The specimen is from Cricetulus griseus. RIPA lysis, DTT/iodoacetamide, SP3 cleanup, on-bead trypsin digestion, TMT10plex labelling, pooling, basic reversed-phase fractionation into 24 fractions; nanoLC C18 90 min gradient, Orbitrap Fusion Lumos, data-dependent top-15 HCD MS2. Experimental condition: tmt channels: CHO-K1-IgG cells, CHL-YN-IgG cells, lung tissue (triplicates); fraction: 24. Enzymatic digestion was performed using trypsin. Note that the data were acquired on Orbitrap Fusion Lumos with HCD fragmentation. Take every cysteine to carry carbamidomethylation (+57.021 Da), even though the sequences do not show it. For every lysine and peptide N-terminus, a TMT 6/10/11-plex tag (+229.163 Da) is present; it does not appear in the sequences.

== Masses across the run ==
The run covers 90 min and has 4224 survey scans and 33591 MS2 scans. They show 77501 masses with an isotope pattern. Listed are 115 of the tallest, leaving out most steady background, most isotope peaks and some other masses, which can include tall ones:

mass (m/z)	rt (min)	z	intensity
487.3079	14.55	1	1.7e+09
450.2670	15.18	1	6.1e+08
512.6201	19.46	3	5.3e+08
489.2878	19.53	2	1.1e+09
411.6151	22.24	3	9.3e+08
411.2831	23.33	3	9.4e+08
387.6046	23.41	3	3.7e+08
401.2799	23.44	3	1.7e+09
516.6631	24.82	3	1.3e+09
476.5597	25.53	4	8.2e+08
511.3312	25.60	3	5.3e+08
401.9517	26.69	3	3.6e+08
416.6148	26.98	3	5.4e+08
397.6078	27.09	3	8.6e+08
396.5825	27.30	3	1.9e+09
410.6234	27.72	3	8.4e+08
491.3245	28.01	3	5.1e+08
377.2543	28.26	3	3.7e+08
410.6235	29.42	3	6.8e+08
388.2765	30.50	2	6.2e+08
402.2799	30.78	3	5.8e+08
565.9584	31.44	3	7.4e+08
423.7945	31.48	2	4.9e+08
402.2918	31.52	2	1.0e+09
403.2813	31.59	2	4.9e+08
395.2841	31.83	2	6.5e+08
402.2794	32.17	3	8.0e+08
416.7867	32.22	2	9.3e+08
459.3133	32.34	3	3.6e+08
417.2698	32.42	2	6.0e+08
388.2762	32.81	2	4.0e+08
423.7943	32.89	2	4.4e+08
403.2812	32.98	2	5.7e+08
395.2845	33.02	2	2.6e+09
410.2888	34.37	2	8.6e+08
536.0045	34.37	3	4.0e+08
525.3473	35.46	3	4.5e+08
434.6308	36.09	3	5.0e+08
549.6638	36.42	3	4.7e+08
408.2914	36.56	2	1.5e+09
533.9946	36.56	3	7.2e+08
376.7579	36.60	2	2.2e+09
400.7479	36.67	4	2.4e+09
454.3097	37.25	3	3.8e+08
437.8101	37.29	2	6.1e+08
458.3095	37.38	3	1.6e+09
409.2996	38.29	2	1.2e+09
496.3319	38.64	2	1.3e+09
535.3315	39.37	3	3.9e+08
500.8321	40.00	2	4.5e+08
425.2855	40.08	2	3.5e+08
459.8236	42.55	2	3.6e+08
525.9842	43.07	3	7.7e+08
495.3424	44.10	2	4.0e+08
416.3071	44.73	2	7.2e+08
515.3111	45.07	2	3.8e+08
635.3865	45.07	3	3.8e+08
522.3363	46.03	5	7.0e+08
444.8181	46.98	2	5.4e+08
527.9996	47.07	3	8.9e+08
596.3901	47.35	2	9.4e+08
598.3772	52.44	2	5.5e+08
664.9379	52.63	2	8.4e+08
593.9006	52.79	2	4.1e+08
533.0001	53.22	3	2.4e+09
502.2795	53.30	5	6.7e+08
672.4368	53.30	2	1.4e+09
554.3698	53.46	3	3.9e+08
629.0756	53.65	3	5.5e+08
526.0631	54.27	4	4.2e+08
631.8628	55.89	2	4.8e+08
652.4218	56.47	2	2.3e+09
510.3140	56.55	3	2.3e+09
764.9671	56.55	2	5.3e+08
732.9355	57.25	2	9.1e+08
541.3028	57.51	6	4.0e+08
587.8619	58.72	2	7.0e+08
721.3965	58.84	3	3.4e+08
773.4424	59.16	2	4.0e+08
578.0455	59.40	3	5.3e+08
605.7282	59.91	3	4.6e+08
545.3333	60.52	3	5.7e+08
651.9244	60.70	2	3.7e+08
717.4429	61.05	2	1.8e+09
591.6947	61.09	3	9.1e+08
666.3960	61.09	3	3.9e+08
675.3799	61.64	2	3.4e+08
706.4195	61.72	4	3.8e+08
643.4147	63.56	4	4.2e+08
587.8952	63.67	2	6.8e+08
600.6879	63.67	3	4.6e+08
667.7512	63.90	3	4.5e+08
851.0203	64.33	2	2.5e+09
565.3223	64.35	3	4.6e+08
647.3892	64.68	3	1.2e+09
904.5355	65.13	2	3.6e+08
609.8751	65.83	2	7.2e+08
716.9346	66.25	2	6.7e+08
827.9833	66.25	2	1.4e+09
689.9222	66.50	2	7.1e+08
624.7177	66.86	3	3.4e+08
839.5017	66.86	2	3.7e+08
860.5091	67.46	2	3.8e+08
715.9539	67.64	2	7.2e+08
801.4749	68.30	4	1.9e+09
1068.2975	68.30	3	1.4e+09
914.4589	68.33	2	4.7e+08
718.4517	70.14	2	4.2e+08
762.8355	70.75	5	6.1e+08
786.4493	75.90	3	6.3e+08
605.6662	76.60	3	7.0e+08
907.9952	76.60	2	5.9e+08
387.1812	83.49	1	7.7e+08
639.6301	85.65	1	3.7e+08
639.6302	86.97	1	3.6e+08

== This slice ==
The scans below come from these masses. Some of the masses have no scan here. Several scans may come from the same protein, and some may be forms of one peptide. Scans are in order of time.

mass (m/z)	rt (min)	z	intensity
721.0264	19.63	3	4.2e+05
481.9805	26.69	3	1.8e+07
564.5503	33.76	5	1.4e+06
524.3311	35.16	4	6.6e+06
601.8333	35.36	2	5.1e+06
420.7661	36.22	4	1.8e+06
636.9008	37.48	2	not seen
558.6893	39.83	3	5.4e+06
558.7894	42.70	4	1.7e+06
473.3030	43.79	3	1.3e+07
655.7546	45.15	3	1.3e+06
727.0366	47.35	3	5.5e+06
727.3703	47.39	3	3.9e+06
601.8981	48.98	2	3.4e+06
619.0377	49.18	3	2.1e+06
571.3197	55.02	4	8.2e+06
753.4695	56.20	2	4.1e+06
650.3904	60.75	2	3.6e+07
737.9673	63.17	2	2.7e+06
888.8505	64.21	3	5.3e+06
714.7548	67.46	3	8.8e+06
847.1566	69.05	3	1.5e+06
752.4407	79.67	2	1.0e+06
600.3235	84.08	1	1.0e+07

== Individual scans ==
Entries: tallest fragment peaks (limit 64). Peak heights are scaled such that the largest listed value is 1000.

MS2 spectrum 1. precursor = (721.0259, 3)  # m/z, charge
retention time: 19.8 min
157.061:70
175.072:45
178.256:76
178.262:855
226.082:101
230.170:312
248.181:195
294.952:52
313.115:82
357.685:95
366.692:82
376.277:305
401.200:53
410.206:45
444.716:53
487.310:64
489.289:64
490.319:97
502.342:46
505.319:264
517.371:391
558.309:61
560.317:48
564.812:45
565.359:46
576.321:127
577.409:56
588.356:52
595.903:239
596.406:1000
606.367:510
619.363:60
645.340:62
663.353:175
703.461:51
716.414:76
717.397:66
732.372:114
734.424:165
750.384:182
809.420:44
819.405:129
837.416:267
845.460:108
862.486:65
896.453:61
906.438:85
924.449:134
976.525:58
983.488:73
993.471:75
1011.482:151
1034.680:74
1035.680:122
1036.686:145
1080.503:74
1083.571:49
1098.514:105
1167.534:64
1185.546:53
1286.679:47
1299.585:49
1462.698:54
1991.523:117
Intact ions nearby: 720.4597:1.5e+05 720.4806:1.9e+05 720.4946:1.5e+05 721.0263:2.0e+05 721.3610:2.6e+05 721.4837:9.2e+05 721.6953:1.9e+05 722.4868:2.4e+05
Fragment matches: {"y1": 376.277, "y2": 505.319, "y3": 606.367, "y4": 734.424, "y5": 862.486, "y6": 976.525, "b3": 489.289, "b4": 576.321, "b5": 663.353, "b6": 750.384, "b7": 837.416, "b8": 924.449, "b9": 1011.482, "b10": 1098.514, "b11": 1185.546, "b12": 1299.585, "y2-H2O": 487.310, "y3-H2O": 588.356, "y4-H2O": 716.414, "y4-NH3": 717.397, "y5-NH3": 845.460, "b4-H2O": 558.309, "b5-H2O": 645.340, "b6-H2O": 732.372, "b7-H2O": 819.405, "b8-H2O": 906.438, "b9-H2O": 993.471, "b10-H2O": 1080.503, "b11-H2O": 1167.534, "a7": 809.420, "a8": 896.453, "a9": 983.488, "internal SS-H2O": 157.061, "internal SS": 175.072, "intact tag": 230.170}
Peptide call: ASTSSSSSSSSNQQTEK (confidence 99%)

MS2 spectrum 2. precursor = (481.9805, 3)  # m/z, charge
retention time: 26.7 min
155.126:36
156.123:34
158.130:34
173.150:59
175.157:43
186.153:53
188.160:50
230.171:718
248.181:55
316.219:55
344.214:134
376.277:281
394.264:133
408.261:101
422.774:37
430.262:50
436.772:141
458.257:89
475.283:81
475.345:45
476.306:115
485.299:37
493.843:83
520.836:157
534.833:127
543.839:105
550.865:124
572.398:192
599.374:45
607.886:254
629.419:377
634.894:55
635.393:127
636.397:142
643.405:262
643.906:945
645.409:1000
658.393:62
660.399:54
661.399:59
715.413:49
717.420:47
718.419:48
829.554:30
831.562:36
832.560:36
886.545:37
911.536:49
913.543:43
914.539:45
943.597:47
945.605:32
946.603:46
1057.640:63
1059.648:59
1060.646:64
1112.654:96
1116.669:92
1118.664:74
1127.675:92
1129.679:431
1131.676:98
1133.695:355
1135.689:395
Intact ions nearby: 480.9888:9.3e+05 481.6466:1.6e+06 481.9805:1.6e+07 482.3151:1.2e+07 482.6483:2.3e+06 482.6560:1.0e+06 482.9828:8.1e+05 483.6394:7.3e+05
Fragment matches: {"y1": 376.277, "y2": 475.345, "y3": 572.398, "y4": 629.419, "y5++": 493.843, "y6++": 550.865, "b1": 344.214, "b2": 458.257, "b3++": 408.261, "b4++": 436.772, "b5++": 485.299, "b6++": 534.833, "a1": 316.219, "a2": 430.262, "precursor-NH3+++": 476.306, "intact tag": 230.171}
Peptide call: NNKGPVK (confidence 99%)

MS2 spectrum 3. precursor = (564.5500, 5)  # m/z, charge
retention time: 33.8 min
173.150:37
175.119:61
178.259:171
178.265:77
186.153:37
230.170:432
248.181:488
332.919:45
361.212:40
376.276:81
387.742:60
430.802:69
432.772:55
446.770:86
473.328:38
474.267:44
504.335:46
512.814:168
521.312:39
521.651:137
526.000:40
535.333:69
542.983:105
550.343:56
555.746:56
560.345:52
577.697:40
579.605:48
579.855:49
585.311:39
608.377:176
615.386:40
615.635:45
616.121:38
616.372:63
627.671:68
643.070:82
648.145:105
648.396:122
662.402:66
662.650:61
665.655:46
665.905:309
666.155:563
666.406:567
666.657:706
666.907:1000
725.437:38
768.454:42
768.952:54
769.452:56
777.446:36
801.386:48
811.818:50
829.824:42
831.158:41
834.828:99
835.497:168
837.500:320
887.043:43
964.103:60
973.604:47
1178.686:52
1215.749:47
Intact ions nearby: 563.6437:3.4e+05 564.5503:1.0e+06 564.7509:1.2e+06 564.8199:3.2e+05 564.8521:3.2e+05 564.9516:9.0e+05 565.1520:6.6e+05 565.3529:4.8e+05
Fragment matches: {"y1": 376.276, "y2": 504.335, "y6": 1215.749, "y6++": 608.377, "y9+++": 577.697, "y11++": 964.103, "y11+++": 643.070, "b1": 361.212, "b4++": 446.770, "b9+++": 535.333, "y4-NH3": 973.604, "intact tag": 230.170}
Peptide call: MSSKPVTGKPQKEQK (confidence 65%)

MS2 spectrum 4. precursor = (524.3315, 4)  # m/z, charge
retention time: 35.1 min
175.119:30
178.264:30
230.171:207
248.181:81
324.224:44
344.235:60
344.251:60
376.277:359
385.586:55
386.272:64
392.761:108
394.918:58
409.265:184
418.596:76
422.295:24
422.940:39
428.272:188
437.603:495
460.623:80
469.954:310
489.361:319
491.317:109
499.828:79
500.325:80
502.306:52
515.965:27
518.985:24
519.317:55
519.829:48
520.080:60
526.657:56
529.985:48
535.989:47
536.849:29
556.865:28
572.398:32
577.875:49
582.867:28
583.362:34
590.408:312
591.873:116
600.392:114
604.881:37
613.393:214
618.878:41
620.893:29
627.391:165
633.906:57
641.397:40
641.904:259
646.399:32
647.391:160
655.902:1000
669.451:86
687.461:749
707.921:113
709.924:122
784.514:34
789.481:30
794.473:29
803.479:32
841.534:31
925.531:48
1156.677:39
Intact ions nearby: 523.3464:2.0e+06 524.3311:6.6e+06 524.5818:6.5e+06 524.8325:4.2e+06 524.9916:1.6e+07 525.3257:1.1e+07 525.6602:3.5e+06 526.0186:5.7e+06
Fragment matches: {"y1": 376.277, "y2": 489.361, "y3": 590.408, "y4": 687.461, "y4++": 344.235, "y5": 784.514, "y5++": 392.761, "y6": 841.534, "b1": 386.272, "b4": 641.397, "b5++": 499.828, "b7++": 591.873, "b7+++": 394.918, "b8++": 627.391, "b8+++": 418.596, "b9++": 655.902, "b9+++": 437.603, "b10+++": 469.954, "b11+++": 502.306, "b12++": 803.479, "b12+++": 535.989, "y3-H2O": 572.398, "y4-H2O": 669.451, "b5-NH3++": 491.317, "b7-H2O++": 582.867, "b7-NH3++": 583.362, "b8-NH3++": 618.878, "b9-NH3++": 647.391, "b12-H2O++": 794.473, "precursor-H2O++++": 519.829, "precursor-NH3++++": 520.080, "intact tag": 230.171}
Peptide call: RPASKPSAGPPTLK (confidence 99%)

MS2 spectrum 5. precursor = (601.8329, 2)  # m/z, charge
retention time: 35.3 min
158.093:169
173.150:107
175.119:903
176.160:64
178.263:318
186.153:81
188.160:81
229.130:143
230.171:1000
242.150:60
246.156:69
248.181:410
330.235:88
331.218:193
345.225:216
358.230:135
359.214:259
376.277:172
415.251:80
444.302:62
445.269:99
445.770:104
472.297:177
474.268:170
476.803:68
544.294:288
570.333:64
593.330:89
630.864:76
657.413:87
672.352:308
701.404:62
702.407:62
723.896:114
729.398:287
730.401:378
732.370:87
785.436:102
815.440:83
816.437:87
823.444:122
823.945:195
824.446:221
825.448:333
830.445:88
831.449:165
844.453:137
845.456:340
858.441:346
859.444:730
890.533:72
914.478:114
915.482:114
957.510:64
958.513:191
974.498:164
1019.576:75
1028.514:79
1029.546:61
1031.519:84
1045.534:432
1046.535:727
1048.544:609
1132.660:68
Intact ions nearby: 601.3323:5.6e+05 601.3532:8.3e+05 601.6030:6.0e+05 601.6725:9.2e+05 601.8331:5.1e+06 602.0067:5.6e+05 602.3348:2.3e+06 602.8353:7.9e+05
Fragment matches: {"y1": 175.119, "y2": 246.156, "y3": 345.225, "y4": 474.268, "y7": 844.453, "b1": 359.214, "b2": 472.297, "b4": 729.398, "b5": 858.441, "b6": 957.510, "y1-NH3": 158.093, "y2-NH3": 229.130, "a1": 331.218, "a2": 444.302, "a4": 701.404, "a5": 830.445, "intact tag": 230.171}
Peptide call: ELQEEVAR (confidence 99%)
Probable second peptide in the scan: QGEQLEVEKER (3+), giving b2 415.251, b3 544.294, b4 672.352, b5 785.436, b6 914.478

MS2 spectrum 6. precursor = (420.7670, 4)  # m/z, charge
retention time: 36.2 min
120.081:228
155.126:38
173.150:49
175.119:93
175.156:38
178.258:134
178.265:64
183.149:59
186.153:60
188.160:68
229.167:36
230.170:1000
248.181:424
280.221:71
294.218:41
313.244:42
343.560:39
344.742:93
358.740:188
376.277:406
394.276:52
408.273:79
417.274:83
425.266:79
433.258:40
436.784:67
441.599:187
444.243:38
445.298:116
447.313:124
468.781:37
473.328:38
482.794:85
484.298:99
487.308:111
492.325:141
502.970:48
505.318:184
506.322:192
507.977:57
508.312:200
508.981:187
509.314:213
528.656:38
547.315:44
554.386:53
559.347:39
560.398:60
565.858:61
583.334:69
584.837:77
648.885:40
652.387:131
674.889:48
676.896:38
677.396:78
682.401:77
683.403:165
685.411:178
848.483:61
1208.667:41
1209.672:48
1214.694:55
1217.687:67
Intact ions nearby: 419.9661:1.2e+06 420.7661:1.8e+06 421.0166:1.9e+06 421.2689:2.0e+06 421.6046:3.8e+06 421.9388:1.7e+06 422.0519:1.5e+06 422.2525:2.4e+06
Fragment matches: {"y1": 376.277, "y2": 505.318, "y3": 652.387, "y5++": 433.258, "y6++": 482.794, "y7++": 547.315, "b1++": 294.218, "b2++": 358.740, "b3++": 408.273, "b4++": 436.784, "b5+++": 343.560, "y2-H2O": 487.308, "y5-NH3": 848.483, "b5-NH3++": 506.322, "imm. F": 120.081, "intact tag": 230.170}
Peptide call: KEVGRFEK (confidence 99%)

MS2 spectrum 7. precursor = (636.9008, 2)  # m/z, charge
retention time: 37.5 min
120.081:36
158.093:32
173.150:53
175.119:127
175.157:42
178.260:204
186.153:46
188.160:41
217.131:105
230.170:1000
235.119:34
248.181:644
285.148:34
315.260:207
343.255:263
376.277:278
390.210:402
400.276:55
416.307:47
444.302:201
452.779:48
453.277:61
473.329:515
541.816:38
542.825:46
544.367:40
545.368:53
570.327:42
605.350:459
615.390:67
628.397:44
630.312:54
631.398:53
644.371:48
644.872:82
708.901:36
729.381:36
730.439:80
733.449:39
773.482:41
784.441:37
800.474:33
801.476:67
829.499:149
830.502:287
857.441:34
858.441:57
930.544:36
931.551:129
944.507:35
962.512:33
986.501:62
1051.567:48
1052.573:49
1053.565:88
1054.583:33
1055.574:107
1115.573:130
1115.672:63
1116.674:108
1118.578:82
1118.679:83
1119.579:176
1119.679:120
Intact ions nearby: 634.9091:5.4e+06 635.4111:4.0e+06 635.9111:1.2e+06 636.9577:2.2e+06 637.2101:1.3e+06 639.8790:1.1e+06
Fragment matches: {"y1": 376.277, "y2": 473.329, "y3": 544.367, "y4": 631.398, "y6": 829.499, "y7": 930.544, "b1": 343.255, "b2": 444.302, "b6": 800.474, "a1": 315.260, "a2": 416.307, "intact tag": 230.170}
Peptide call: ITPTSAPK (confidence 99%)

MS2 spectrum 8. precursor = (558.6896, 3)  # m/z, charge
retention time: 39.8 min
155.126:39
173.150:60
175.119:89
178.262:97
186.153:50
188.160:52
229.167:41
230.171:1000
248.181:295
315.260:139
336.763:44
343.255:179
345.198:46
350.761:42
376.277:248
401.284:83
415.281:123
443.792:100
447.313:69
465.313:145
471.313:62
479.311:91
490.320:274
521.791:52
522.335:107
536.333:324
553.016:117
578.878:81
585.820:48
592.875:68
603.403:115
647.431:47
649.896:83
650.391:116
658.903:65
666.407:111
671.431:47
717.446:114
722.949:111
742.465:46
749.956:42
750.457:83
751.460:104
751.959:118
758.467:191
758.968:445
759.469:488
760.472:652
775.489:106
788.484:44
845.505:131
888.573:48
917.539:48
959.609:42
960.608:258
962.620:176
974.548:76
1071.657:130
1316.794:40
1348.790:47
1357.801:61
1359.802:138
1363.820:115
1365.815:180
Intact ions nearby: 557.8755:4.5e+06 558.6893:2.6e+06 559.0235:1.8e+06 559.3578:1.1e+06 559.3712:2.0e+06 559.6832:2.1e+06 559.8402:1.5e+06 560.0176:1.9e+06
Fragment matches: {"y1": 376.277, "y2": 490.320, "y3": 603.403, "y4": 717.446, "y5": 788.484, "y6": 845.505, "y7": 974.548, "y8++": 666.407, "b1": 343.255, "b2++": 350.761, "b3++": 415.281, "b4++": 443.792, "b5++": 479.311, "b6": 1071.657, "b6++": 536.333, "b7++": 592.875, "b8++": 649.896, "a1": 315.260, "precursor-NH3+++": 553.016, "intact tag": 230.171}
Peptide call: LKEGANINK (confidence 99%)

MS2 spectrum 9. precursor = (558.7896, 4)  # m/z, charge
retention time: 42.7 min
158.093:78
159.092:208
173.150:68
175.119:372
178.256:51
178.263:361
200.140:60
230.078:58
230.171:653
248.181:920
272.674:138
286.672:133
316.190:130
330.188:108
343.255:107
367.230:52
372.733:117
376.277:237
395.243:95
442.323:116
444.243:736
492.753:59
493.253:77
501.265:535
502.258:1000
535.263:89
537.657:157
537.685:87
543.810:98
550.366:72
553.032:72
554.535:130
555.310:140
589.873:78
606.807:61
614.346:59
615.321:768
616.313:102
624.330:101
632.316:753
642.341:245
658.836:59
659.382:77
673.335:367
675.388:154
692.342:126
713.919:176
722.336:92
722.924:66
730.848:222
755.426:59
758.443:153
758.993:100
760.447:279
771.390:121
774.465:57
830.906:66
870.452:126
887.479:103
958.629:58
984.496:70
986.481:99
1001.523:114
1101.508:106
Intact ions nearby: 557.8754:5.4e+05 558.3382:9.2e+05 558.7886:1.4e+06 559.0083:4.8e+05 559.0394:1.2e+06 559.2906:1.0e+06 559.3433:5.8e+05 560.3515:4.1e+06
Fragment matches: {"y1": 175.119, "y4": 535.263, "y5": 632.316, "y8++": 502.258, "y10++": 616.313, "y11++": 673.335, "y12++": 730.848, "y14++": 830.906, "b3++": 286.672, "b4++": 330.188, "b6": 887.479, "b6++": 444.243, "b7": 1001.523, "b7++": 501.265, "b9++": 615.321, "b10++": 658.836, "y1-NH3": 158.093, "y6-NH3": 771.390, "y8-NH3": 986.481, "y8-H2O++": 493.253, "y9-NH3": 1101.508, "y12-NH3++": 722.336, "b3-NH3": 555.310, "b4-NH3": 642.341, "b5-NH3": 755.426, "b6-NH3": 870.452, "b7-NH3": 984.496, "b7-NH3++": 492.753, "b9-NH3++": 606.807, "precursor-NH3++++": 554.535, "internal DN": 230.078, "imm. W": 159.092, "intact tag": 230.171}
Peptide call: RGESLDNLDSQRPSSWR (confidence 99%)

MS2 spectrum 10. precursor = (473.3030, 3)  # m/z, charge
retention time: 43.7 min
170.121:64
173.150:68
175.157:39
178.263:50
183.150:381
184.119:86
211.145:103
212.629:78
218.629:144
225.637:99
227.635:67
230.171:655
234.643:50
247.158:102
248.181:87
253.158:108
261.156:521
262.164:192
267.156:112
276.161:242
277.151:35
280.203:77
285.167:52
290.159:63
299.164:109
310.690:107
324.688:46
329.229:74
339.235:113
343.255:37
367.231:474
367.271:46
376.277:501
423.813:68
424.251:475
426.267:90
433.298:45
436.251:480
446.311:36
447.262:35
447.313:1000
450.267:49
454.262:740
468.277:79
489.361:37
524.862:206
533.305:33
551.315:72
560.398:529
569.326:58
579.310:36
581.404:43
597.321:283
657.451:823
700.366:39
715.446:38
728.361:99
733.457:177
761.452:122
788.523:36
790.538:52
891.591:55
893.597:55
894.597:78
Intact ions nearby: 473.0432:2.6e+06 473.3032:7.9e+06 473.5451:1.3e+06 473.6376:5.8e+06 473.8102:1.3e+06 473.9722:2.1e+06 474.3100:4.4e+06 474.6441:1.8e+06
Fragment matches: {"y1": 376.277, "y2": 447.313, "y3": 560.398, "y4": 657.451, "y4++": 329.229, "b1": 367.231, "b1++": 184.119, "b2": 454.262, "b2++": 227.635, "b3": 551.315, "b3++": 276.161, "b4++": 324.688, "b5": 761.452, "b2-H2O": 436.251, "b2-H2O++": 218.629, "b3-H2O": 533.305, "b3-H2O++": 267.156, "a1": 339.235, "a2": 426.267, "a5": 733.457, "internal PI-CO": 183.150, "internal PI": 211.145, "intact tag": 230.171}
Peptide call: HSPPIPLAK (confidence 99%)

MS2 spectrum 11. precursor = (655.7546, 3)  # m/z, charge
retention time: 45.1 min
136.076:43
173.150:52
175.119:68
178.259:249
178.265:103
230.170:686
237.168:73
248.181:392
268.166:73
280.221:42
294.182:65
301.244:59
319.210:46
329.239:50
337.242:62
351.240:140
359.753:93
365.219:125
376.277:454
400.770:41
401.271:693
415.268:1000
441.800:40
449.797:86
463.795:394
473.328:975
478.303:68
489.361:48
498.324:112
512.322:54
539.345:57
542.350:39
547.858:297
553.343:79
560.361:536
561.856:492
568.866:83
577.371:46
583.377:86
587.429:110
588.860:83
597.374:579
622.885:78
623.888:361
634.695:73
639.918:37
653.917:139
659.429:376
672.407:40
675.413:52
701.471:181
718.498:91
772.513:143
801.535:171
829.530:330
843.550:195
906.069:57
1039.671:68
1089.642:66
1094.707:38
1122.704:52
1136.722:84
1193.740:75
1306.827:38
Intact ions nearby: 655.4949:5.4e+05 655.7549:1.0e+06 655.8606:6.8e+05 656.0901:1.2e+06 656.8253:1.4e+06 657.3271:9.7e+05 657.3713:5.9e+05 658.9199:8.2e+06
Fragment matches: {"y1": 376.277, "y2": 473.328, "y2++": 237.168, "y3": 560.361, "y4": 659.429, "y5": 772.513, "y6": 843.550, "y8": 1039.671, "y9": 1136.722, "y9++": 568.866, "b1": 587.429, "b2": 701.471, "b2++": 351.240, "b3": 829.530, "b3++": 415.268, "b4++": 463.795, "b5++": 512.322, "b6": 1122.704, "b6++": 561.856, "b7": 1193.740, "b7++": 597.374, "b8": 1306.827, "b8++": 653.917, "y3-H2O": 542.350, "y10-H2O++": 623.888, "b6-NH3++": 553.343, "b7-NH3++": 588.860, "a3": 801.535, "a6": 1094.707, "internal PVA": 268.166, "internal PPV": 294.182, "internal PPVA": 365.219, "internal PPVAI": 478.303, "internal PPVAIV": 577.371, "intact tag": 230.170}
Peptide call: KNQPPVAIVSPK (confidence 99%)

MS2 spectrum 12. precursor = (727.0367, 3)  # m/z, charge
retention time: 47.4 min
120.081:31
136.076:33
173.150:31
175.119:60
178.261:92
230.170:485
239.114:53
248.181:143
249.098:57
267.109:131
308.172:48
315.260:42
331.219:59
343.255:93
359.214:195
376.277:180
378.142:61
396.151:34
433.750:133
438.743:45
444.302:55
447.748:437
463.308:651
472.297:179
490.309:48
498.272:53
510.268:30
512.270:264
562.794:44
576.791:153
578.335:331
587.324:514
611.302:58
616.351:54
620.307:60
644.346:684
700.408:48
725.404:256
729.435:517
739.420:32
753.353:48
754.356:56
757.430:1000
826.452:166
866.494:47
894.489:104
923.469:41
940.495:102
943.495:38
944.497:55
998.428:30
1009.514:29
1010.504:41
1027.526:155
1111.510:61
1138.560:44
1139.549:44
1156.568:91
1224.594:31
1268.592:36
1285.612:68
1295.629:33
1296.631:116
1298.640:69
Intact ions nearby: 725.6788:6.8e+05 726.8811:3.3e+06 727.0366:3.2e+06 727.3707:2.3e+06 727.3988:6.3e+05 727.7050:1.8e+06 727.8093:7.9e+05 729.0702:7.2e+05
Fragment matches: {"y1": 376.277, "y2": 463.308, "y3": 578.335, "y4": 725.404, "y5": 826.452, "y6": 940.495, "y7": 1027.526, "y8": 1156.568, "y9": 1285.612, "b1": 359.214, "b2": 472.297, "b3": 587.324, "b4": 644.346, "b5": 757.430, "b6": 894.489, "b6++": 447.748, "b7++": 512.270, "b8++": 576.791, "b9++": 620.307, "y6-NH3": 923.469, "y7-H2O": 1009.514, "y7-NH3": 1010.504, "y8-H2O": 1138.560, "y8-NH3": 1139.549, "y9-NH3": 1268.592, "b5-H2O": 739.420, "b6-H2O++": 438.743, "b9-H2O++": 611.302, "a1": 331.219, "a2": 444.302, "a4": 616.351, "a5": 729.435, "a6": 866.494, "internal HE-CO": 239.114, "internal HE-H2O": 249.098, "internal HE": 267.109, "internal GIH": 308.172, "internal HEE-H2O": 378.142, "internal HEE": 396.151, "imm. F": 120.081, "intact tag": 230.170}
Peptide call: EIN[Deamidated]GIHEESNTFDSK (confidence 99%)

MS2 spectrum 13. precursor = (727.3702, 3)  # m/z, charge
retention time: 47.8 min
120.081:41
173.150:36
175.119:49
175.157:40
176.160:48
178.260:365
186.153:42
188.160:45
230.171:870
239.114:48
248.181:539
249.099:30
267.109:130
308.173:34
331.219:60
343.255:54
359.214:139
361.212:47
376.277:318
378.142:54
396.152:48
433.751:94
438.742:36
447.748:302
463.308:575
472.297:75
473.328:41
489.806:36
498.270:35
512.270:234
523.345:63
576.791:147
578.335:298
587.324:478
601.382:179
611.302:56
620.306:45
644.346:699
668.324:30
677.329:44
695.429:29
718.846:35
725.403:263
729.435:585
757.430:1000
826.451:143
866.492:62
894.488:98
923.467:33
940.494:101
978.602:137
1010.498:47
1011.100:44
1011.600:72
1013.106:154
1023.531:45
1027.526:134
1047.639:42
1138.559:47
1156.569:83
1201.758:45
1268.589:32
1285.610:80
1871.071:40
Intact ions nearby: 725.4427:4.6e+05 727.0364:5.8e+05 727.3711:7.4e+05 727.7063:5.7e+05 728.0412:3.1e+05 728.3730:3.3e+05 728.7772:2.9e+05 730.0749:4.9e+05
Fragment matches: {"y1": 376.277, "y2": 463.308, "y3": 578.335, "y4": 725.403, "y5": 826.451, "y6": 940.494, "y7": 1027.526, "y8": 1156.569, "y9": 1285.610, "b1": 359.214, "b2": 472.297, "b3": 587.324, "b4": 644.346, "b5": 757.430, "b6": 894.488, "b6++": 447.748, "b7": 1023.531, "b7++": 512.270, "b8++": 576.791, "b9++": 620.306, "b10++": 677.329, "y6-NH3": 923.467, "y7-NH3": 1010.498, "y8-H2O": 1138.559, "y9-NH3": 1268.589, "b6-H2O++": 438.742, "b9-H2O++": 611.302, "b10-H2O++": 668.324, "b11-H2O++": 718.846, "a1": 331.219, "a5": 729.435, "a6": 866.492, "internal HE-CO": 239.114, "internal HE-H2O": 249.099, "internal HE": 267.109, "internal GIH": 308.173, "internal HEE-H2O": 378.142, "internal HEE": 396.152, "imm. F": 120.081, "intact tag": 230.171}
Peptide call: EIN[Deamidated]GIHEESNTFDSK as its M+1 isotope (confidence 90%)

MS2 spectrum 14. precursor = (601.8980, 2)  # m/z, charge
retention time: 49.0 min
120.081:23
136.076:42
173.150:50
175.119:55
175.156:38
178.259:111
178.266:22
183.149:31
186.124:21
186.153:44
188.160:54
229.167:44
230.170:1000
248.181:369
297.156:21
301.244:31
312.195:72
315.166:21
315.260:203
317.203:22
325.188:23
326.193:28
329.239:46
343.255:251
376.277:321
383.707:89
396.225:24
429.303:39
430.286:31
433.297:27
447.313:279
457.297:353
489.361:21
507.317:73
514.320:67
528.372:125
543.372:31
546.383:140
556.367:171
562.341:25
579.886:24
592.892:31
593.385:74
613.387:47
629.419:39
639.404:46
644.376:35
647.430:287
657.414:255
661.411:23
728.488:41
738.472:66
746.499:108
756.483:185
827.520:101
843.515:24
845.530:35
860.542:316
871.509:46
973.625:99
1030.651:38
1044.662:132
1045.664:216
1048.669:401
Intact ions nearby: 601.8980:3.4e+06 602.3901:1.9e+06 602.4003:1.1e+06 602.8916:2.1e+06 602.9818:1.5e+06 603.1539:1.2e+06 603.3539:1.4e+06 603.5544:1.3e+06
Fragment matches: {"y1": 376.277, "y2": 447.313, "y3": 546.383, "y4": 647.430, "y5": 746.499, "y6": 860.542, "b1": 343.255, "b2": 457.297, "b3": 556.367, "b4": 657.414, "b5": 756.483, "b6": 827.520, "y2-NH3": 430.286, "y4-H2O": 629.419, "y5-H2O": 728.488, "y6-NH3": 843.515, "b4-H2O": 639.404, "b5-H2O": 738.472, "a1": 315.260, "a2": 429.303, "a3": 528.372, "precursor-H2O++": 592.892, "precursor-NH3++": 593.385, "internal NVT-H2O": 297.156, "internal NVT": 315.166, "intact tag": 230.170}
Peptide call: INVTVAK (confidence 99%)

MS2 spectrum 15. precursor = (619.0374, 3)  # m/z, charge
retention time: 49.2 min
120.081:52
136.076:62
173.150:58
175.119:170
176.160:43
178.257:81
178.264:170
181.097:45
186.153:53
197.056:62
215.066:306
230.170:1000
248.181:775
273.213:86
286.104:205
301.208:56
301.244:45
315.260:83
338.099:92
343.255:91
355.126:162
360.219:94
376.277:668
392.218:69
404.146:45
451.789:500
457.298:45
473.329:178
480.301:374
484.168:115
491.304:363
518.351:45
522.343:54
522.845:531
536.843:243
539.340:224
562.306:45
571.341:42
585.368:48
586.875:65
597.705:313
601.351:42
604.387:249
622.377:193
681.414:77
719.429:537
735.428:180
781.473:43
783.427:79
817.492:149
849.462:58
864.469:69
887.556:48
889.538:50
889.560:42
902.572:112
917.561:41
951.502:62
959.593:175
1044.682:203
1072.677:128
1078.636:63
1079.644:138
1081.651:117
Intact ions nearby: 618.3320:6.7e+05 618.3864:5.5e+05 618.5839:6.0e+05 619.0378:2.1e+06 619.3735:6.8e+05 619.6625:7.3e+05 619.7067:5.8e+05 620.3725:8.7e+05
Fragment matches: {"y1": 376.277, "y2": 539.340, "y4": 783.427, "y4++": 392.218, "b1": 343.255, "b4": 902.572, "b4++": 451.789, "b5": 959.593, "b5++": 480.301, "b6": 1072.677, "b6++": 536.843, "b7++": 585.368, "y3-CH4SO": 622.377, "y4-CH4SO": 719.429, "y4-CH4SO++": 360.219, "y6-CH4SO": 889.538, "a1": 315.260, "a6": 1044.682, "precursor-CH4SO+++": 597.705, "imm. Y": 136.076, "intact tag": 230.170}
Peptide call: LKSDGIPM[Oxidation]YK (confidence 99%)

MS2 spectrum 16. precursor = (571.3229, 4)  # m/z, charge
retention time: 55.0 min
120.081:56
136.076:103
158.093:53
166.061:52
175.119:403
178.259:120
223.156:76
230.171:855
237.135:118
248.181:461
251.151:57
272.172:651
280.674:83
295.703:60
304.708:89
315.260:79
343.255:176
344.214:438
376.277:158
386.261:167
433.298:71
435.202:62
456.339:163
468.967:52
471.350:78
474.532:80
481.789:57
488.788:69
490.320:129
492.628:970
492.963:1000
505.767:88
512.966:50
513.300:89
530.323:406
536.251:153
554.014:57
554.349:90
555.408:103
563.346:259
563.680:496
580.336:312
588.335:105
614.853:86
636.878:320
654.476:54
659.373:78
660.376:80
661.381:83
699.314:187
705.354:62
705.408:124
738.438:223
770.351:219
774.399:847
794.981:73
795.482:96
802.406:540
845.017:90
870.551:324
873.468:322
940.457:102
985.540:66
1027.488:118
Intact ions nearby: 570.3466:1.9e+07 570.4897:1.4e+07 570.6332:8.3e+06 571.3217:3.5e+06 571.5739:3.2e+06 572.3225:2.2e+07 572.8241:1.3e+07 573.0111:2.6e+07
Fragment matches: {"y1": 175.119, "y6": 705.354, "y7": 802.406, "y8++": 580.336, "y9++": 636.878, "y10++": 705.408, "b1": 344.214, "b3": 588.335, "b4": 659.373, "b5": 774.399, "b6": 873.468, "b7++": 505.767, "y1-NH3": 158.093, "imm. F": 120.081, "intact tag": 230.171}
Peptide call: NPFADVHLKPTVTNDR (confidence 99%)

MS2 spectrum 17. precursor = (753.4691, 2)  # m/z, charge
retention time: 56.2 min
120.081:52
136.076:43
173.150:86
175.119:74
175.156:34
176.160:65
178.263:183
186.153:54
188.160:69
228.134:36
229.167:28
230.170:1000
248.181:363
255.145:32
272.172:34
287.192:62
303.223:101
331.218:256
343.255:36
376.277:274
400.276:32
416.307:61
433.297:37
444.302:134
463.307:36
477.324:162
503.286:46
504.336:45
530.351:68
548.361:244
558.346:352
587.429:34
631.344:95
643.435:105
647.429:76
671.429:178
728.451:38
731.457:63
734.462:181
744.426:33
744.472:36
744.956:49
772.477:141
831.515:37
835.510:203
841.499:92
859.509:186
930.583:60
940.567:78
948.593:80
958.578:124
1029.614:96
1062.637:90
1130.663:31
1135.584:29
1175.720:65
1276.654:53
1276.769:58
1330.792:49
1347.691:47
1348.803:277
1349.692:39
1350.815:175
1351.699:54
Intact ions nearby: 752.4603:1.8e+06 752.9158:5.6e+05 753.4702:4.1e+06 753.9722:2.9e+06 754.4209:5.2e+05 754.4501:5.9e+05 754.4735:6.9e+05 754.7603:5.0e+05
Fragment matches: {"y1": 376.277, "y2": 477.324, "y3": 548.361, "y4": 647.429, "y5": 734.462, "y6": 835.510, "y7": 948.593, "y8": 1062.637, "y9": 1175.720, "b1": 331.218, "b2": 444.302, "b3": 558.346, "b4": 671.429, "b5": 772.477, "b6": 859.509, "b7": 958.578, "b8": 1029.614, "b9": 1130.663, "y7-H2O": 930.583, "b6-H2O": 841.499, "b7-H2O": 940.567, "a1": 303.223, "a2": 416.307, "a3": 530.351, "a4": 643.435, "a6": 831.515, "precursor-NH3++": 744.956, "internal LN": 228.134, "intact tag": 230.170}
Peptide call: TLNLTSVATK (confidence 99%)

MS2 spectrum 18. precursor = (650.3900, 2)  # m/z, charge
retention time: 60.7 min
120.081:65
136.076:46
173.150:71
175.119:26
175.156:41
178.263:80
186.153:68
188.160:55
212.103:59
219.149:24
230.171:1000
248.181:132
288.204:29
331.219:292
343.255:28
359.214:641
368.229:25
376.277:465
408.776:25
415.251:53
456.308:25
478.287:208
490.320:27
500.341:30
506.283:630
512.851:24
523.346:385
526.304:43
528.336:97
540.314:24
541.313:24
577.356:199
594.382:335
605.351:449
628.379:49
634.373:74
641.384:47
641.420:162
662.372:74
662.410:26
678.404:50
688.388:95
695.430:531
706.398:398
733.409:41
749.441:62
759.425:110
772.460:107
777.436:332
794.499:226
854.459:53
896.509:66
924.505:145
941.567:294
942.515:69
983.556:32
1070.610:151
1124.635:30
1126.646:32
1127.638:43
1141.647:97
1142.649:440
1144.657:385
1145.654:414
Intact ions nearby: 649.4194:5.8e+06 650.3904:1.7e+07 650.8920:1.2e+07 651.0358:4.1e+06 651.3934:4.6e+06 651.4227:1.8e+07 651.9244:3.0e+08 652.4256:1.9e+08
Fragment matches: {"y1": 376.277, "y2": 523.346, "y3": 594.382, "y4": 695.430, "y5": 794.499, "y6": 941.567, "b1": 359.214, "b2": 506.283, "b3": 605.351, "b4": 706.398, "b5": 777.436, "b6": 924.505, "y4-NH3": 678.404, "b4-H2O": 688.388, "b5-H2O": 759.425, "a1": 331.219, "a2": 478.287, "a3": 577.356, "a5": 749.441, "a6": 896.509, "precursor-H2O++": 641.384, "imm. F": 120.081, "intact tag": 230.171}
Peptide call: EFVTAFK (confidence 99%)

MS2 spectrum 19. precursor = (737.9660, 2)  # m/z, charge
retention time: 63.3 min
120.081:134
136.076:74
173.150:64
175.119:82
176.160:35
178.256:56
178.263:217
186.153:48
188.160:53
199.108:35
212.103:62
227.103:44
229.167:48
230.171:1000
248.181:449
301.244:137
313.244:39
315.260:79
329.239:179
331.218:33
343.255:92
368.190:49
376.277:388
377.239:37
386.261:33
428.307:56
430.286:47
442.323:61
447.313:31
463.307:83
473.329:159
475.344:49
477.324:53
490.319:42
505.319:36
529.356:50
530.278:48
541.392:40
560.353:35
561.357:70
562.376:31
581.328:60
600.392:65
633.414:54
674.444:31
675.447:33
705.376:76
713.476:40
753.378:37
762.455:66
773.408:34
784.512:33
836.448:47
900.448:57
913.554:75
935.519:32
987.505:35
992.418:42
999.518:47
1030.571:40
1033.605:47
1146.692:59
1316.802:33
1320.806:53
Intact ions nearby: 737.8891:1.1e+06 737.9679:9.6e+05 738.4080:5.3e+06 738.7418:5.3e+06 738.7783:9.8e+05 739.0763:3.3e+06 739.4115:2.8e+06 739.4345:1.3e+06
Fragment matches: {"y1": 376.277, "y2": 463.307, "y3": 562.376, "y5": 762.455, "y8": 1033.605, "y9": 1146.692, "b1": 329.239, "b2": 442.323, "b3": 529.356, "b4": 600.392, "b5": 713.476, "b6": 784.512, "b7": 913.554, "a1": 301.244, "intact tag": 230.171}
Peptide call: VISALAEVSK (confidence 99%)
Probable second peptide in the scan: FM[Oxidation]QTFVLAPEGSVANK (3+), giving y2 490.319, y3 561.357, b4 753.378, b5 900.448, b6 999.518, y8 1030.571

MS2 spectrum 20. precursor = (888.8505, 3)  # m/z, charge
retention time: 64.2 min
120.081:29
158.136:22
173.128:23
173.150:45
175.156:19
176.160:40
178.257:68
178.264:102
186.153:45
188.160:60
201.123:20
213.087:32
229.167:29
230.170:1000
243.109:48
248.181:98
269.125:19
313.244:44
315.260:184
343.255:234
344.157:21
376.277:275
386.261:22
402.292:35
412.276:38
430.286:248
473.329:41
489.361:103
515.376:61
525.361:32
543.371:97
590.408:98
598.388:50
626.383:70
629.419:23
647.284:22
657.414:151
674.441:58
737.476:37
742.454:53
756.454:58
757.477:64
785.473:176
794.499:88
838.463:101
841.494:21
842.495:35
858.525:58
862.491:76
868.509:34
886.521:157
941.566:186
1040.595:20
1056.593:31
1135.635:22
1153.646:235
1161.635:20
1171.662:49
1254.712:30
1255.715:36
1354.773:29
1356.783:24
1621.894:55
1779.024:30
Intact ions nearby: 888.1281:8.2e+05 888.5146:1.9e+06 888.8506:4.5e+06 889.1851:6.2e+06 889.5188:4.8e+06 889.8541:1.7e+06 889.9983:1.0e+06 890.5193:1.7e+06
Fragment matches: {"y1": 376.277, "y2": 489.361, "y3": 590.408, "y4": 737.476, "y5": 794.499, "y6": 941.566, "y7": 1056.593, "y8": 1153.646, "y11++": 841.494, "y12": 1779.024, "b1": 343.255, "b2": 430.286, "b3": 543.371, "b4": 657.414, "b5": 785.473, "b6": 886.521, "b8": 1040.595, "b10++": 756.454, "b12++": 862.491, "y8-H2O": 1135.635, "b2-H2O": 412.276, "b3-H2O": 525.361, "b6-H2O": 868.509, "a1": 315.260, "a2": 402.292, "a3": 515.376, "a4": 629.419, "a5": 757.477, "a6": 858.525, "internal SI-CO": 173.128, "internal SI": 201.123, "internal PD": 213.087, "internal NQ": 243.109, "internal PGN": 269.125, "internal NQT": 344.157, "internal PGNK": 626.383, "internal PGNKPD": 838.463, "imm. F": 120.081, "intact tag": 230.170}
Peptide call: ISINQTPGNKPDFGFTIK (confidence 99%)

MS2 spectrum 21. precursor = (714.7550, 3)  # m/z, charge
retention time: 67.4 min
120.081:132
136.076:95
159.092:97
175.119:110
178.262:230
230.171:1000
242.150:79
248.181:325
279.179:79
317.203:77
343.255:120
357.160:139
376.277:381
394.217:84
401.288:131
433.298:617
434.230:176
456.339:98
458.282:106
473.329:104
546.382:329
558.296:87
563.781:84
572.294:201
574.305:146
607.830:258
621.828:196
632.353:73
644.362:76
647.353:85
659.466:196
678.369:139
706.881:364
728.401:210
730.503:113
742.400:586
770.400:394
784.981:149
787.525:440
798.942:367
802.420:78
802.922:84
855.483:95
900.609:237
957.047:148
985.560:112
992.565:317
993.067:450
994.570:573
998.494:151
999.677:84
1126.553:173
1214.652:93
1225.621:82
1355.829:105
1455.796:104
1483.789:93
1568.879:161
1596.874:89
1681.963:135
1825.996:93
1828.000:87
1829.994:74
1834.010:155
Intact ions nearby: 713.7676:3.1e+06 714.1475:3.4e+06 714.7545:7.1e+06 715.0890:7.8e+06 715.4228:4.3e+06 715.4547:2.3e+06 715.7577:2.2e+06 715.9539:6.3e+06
Fragment matches: {"y1": 376.277, "y2": 433.298, "y3": 546.382, "y4": 659.466, "y5": 730.503, "y6": 787.525, "y7": 900.609, "y8": 999.677, "y11": 1355.829, "y13++": 784.981, "b1": 317.203, "b3": 574.305, "b5++": 394.217, "b8++": 572.294, "b9++": 621.828, "b10++": 678.369, "b11++": 706.881, "b12": 1483.789, "b12++": 742.400, "b13": 1596.874, "b13++": 798.942, "b14++": 855.483, "b5-NH3": 770.400, "b6-NH3++": 434.230, "b7-NH3": 998.494, "b8-NH3": 1126.553, "b8-NH3++": 563.781, "b9-NH3": 1225.621, "a12": 1455.796, "a13": 1568.879, "internal IGA": 242.150, "internal PMQ": 357.160, "intact tag": 230.171}
Peptide call: SQEGRPMQVIGALIGK (confidence 99%)

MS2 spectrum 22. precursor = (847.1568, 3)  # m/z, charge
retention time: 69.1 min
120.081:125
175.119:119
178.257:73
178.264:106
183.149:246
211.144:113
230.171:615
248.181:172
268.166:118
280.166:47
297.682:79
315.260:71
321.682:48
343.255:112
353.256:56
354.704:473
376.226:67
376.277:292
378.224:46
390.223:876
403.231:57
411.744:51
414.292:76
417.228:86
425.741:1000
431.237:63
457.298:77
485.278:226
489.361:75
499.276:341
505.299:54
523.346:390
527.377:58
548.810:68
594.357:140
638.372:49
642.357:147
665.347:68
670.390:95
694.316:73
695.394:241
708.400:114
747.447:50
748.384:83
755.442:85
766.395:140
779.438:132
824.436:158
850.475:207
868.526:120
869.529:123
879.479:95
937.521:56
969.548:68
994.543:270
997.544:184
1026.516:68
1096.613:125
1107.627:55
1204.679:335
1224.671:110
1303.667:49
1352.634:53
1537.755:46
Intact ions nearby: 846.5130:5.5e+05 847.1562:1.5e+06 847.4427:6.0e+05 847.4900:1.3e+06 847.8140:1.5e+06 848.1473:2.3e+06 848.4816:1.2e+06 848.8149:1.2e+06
Fragment matches: {"y1": 376.277, "y2": 489.361, "y4": 747.447, "b2": 505.299, "b3": 642.357, "b3++": 321.682, "b4": 755.442, "b4++": 378.224, "b5": 868.526, "y13-NH3++": 779.438, "imm. F": 120.081, "intact tag": 230.171, "b5 isotope": 869.529}
Peptide call: FQHIIPISAVTGEGIEELK (confidence 90%)

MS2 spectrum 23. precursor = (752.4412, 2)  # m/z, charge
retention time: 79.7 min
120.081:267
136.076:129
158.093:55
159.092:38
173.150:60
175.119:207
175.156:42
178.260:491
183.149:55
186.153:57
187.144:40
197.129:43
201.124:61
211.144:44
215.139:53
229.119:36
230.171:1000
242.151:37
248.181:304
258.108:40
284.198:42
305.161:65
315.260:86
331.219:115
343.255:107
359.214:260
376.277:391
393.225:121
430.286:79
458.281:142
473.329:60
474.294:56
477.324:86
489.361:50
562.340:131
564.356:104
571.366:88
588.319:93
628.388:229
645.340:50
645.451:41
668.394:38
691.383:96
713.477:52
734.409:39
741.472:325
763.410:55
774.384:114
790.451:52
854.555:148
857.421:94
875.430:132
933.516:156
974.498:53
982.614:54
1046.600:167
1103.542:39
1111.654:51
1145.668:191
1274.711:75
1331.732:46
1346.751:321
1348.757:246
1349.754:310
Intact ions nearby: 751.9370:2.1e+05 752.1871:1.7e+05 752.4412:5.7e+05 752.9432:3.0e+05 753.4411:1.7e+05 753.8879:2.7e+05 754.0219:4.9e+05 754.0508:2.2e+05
Fragment matches: {"y1": 175.119, "y3": 393.225, "y6": 763.410, "y8": 933.516, "y9": 1046.600, "y10": 1145.668, "b1": 359.214, "b2": 458.281, "b3": 571.366, "b4": 628.388, "b5": 741.472, "b6": 854.555, "b7": 982.614, "b8": 1111.654, "y1-NH3": 158.093, "y2-NH3": 305.161, "a1": 331.219, "a2": 430.286, "a5": 713.477, "internal LGL": 284.198, "imm. F": 120.081, "intact tag": 230.171}
Peptide call: EVLGLLQEAFR (confidence 99%)

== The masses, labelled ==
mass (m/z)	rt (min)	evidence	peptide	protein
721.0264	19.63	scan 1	ASTSSSSSSSSNQQTEK	E2 ubiquitin-conjugating enzyme (A0A8C2QCM6)
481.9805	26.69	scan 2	NNKGPVK	Protein disulfide-isomerase (A0A061HWS2)
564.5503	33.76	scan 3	MSSKPVTGKPQKEQK (uncertain)	Rbm28, if the peptide is right
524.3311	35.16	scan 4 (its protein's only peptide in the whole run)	RPASKPSAGPPTLK	XRCC1 (rests on one peptide)
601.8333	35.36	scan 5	ELQEEVAR	a variant or close relative of plus-end-directed kinesin ATPase (A0A9J7F8W1)
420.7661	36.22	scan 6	KEVGRFEK	Snx2
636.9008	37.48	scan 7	ITPTSAPK	Vapb
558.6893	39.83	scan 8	LKEGANINK	plus-end-directed kinesin ATPase (A0A9J7F8W1)
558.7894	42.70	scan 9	RGESLDNLDSQRPSSWR	Lmo7
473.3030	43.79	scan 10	HSPPIPLAK	Protein disulfide-isomerase (A0A061HWS2)
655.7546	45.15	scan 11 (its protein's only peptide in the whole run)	KNQPPVAIVSPK	Dyslexia-associated protein KIAA0319-like protein homolog isoform X2 (A0A9J7FE36) (rests on one peptide)
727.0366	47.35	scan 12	EIN[Deamidated]GIHEESNTFDSK	Lmo7
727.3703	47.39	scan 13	EIN[Deamidated]GIHEESNTFDSK as its M+1 isotope	Lmo7
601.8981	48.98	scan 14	INVTVAK	Rbm28
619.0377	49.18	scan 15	LKSDGIPM[Oxidation]YK	Tes
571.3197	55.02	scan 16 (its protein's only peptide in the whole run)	NPFADVHLKPTVTNDR	BAR/IMD domain-containing adapter protein 2 (G3GX55) (rests on one peptide)
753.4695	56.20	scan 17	TLNLTSVATK	Lmo7
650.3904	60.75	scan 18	EFVTAFK	Protein disulfide-isomerase (A0A061HWS2)
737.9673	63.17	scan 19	VISALAEVSK	plus-end-directed kinesin ATPase (A0A9J7F8W1)
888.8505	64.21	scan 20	ISINQTPGNKPDFGFTIK	Lmo7
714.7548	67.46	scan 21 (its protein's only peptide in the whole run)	SQEGRPMQVIGALIGK	Cops6 (rests on one peptide)
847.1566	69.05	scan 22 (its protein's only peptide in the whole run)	FQHIIPISAVTGEGIEELK	Gtpbp10 (rests on one peptide)
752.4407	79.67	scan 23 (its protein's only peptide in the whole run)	EVLGLLQEAFR	E3 ubiquitin-protein ligase (A0A8C2LHR9) (rests on one peptide)
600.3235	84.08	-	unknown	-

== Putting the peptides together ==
- Scans 2, 10 and 18: 3 peptides of Protein disulfide-isomerase (H671_8g19557, A0A061HWS2). These scans cover residues 951-959, 1225-1231 and 1247-1253 of its 1370 residues.
- Scans 5, 8 and 19: 3 peptides of plus-end-directed kinesin ATPase (LOC100770947, A0A9J7F8W1) or of its close relatives.
- Scans 9, 12, 13, 17 and 20: 4 peptides of LIM domain only protein 7 isoform X2 (Lmo7, A0A9J7HDT4). These scans cover residues 460-477, 560-569, 614-628 and 978-994 of its 1152 residues.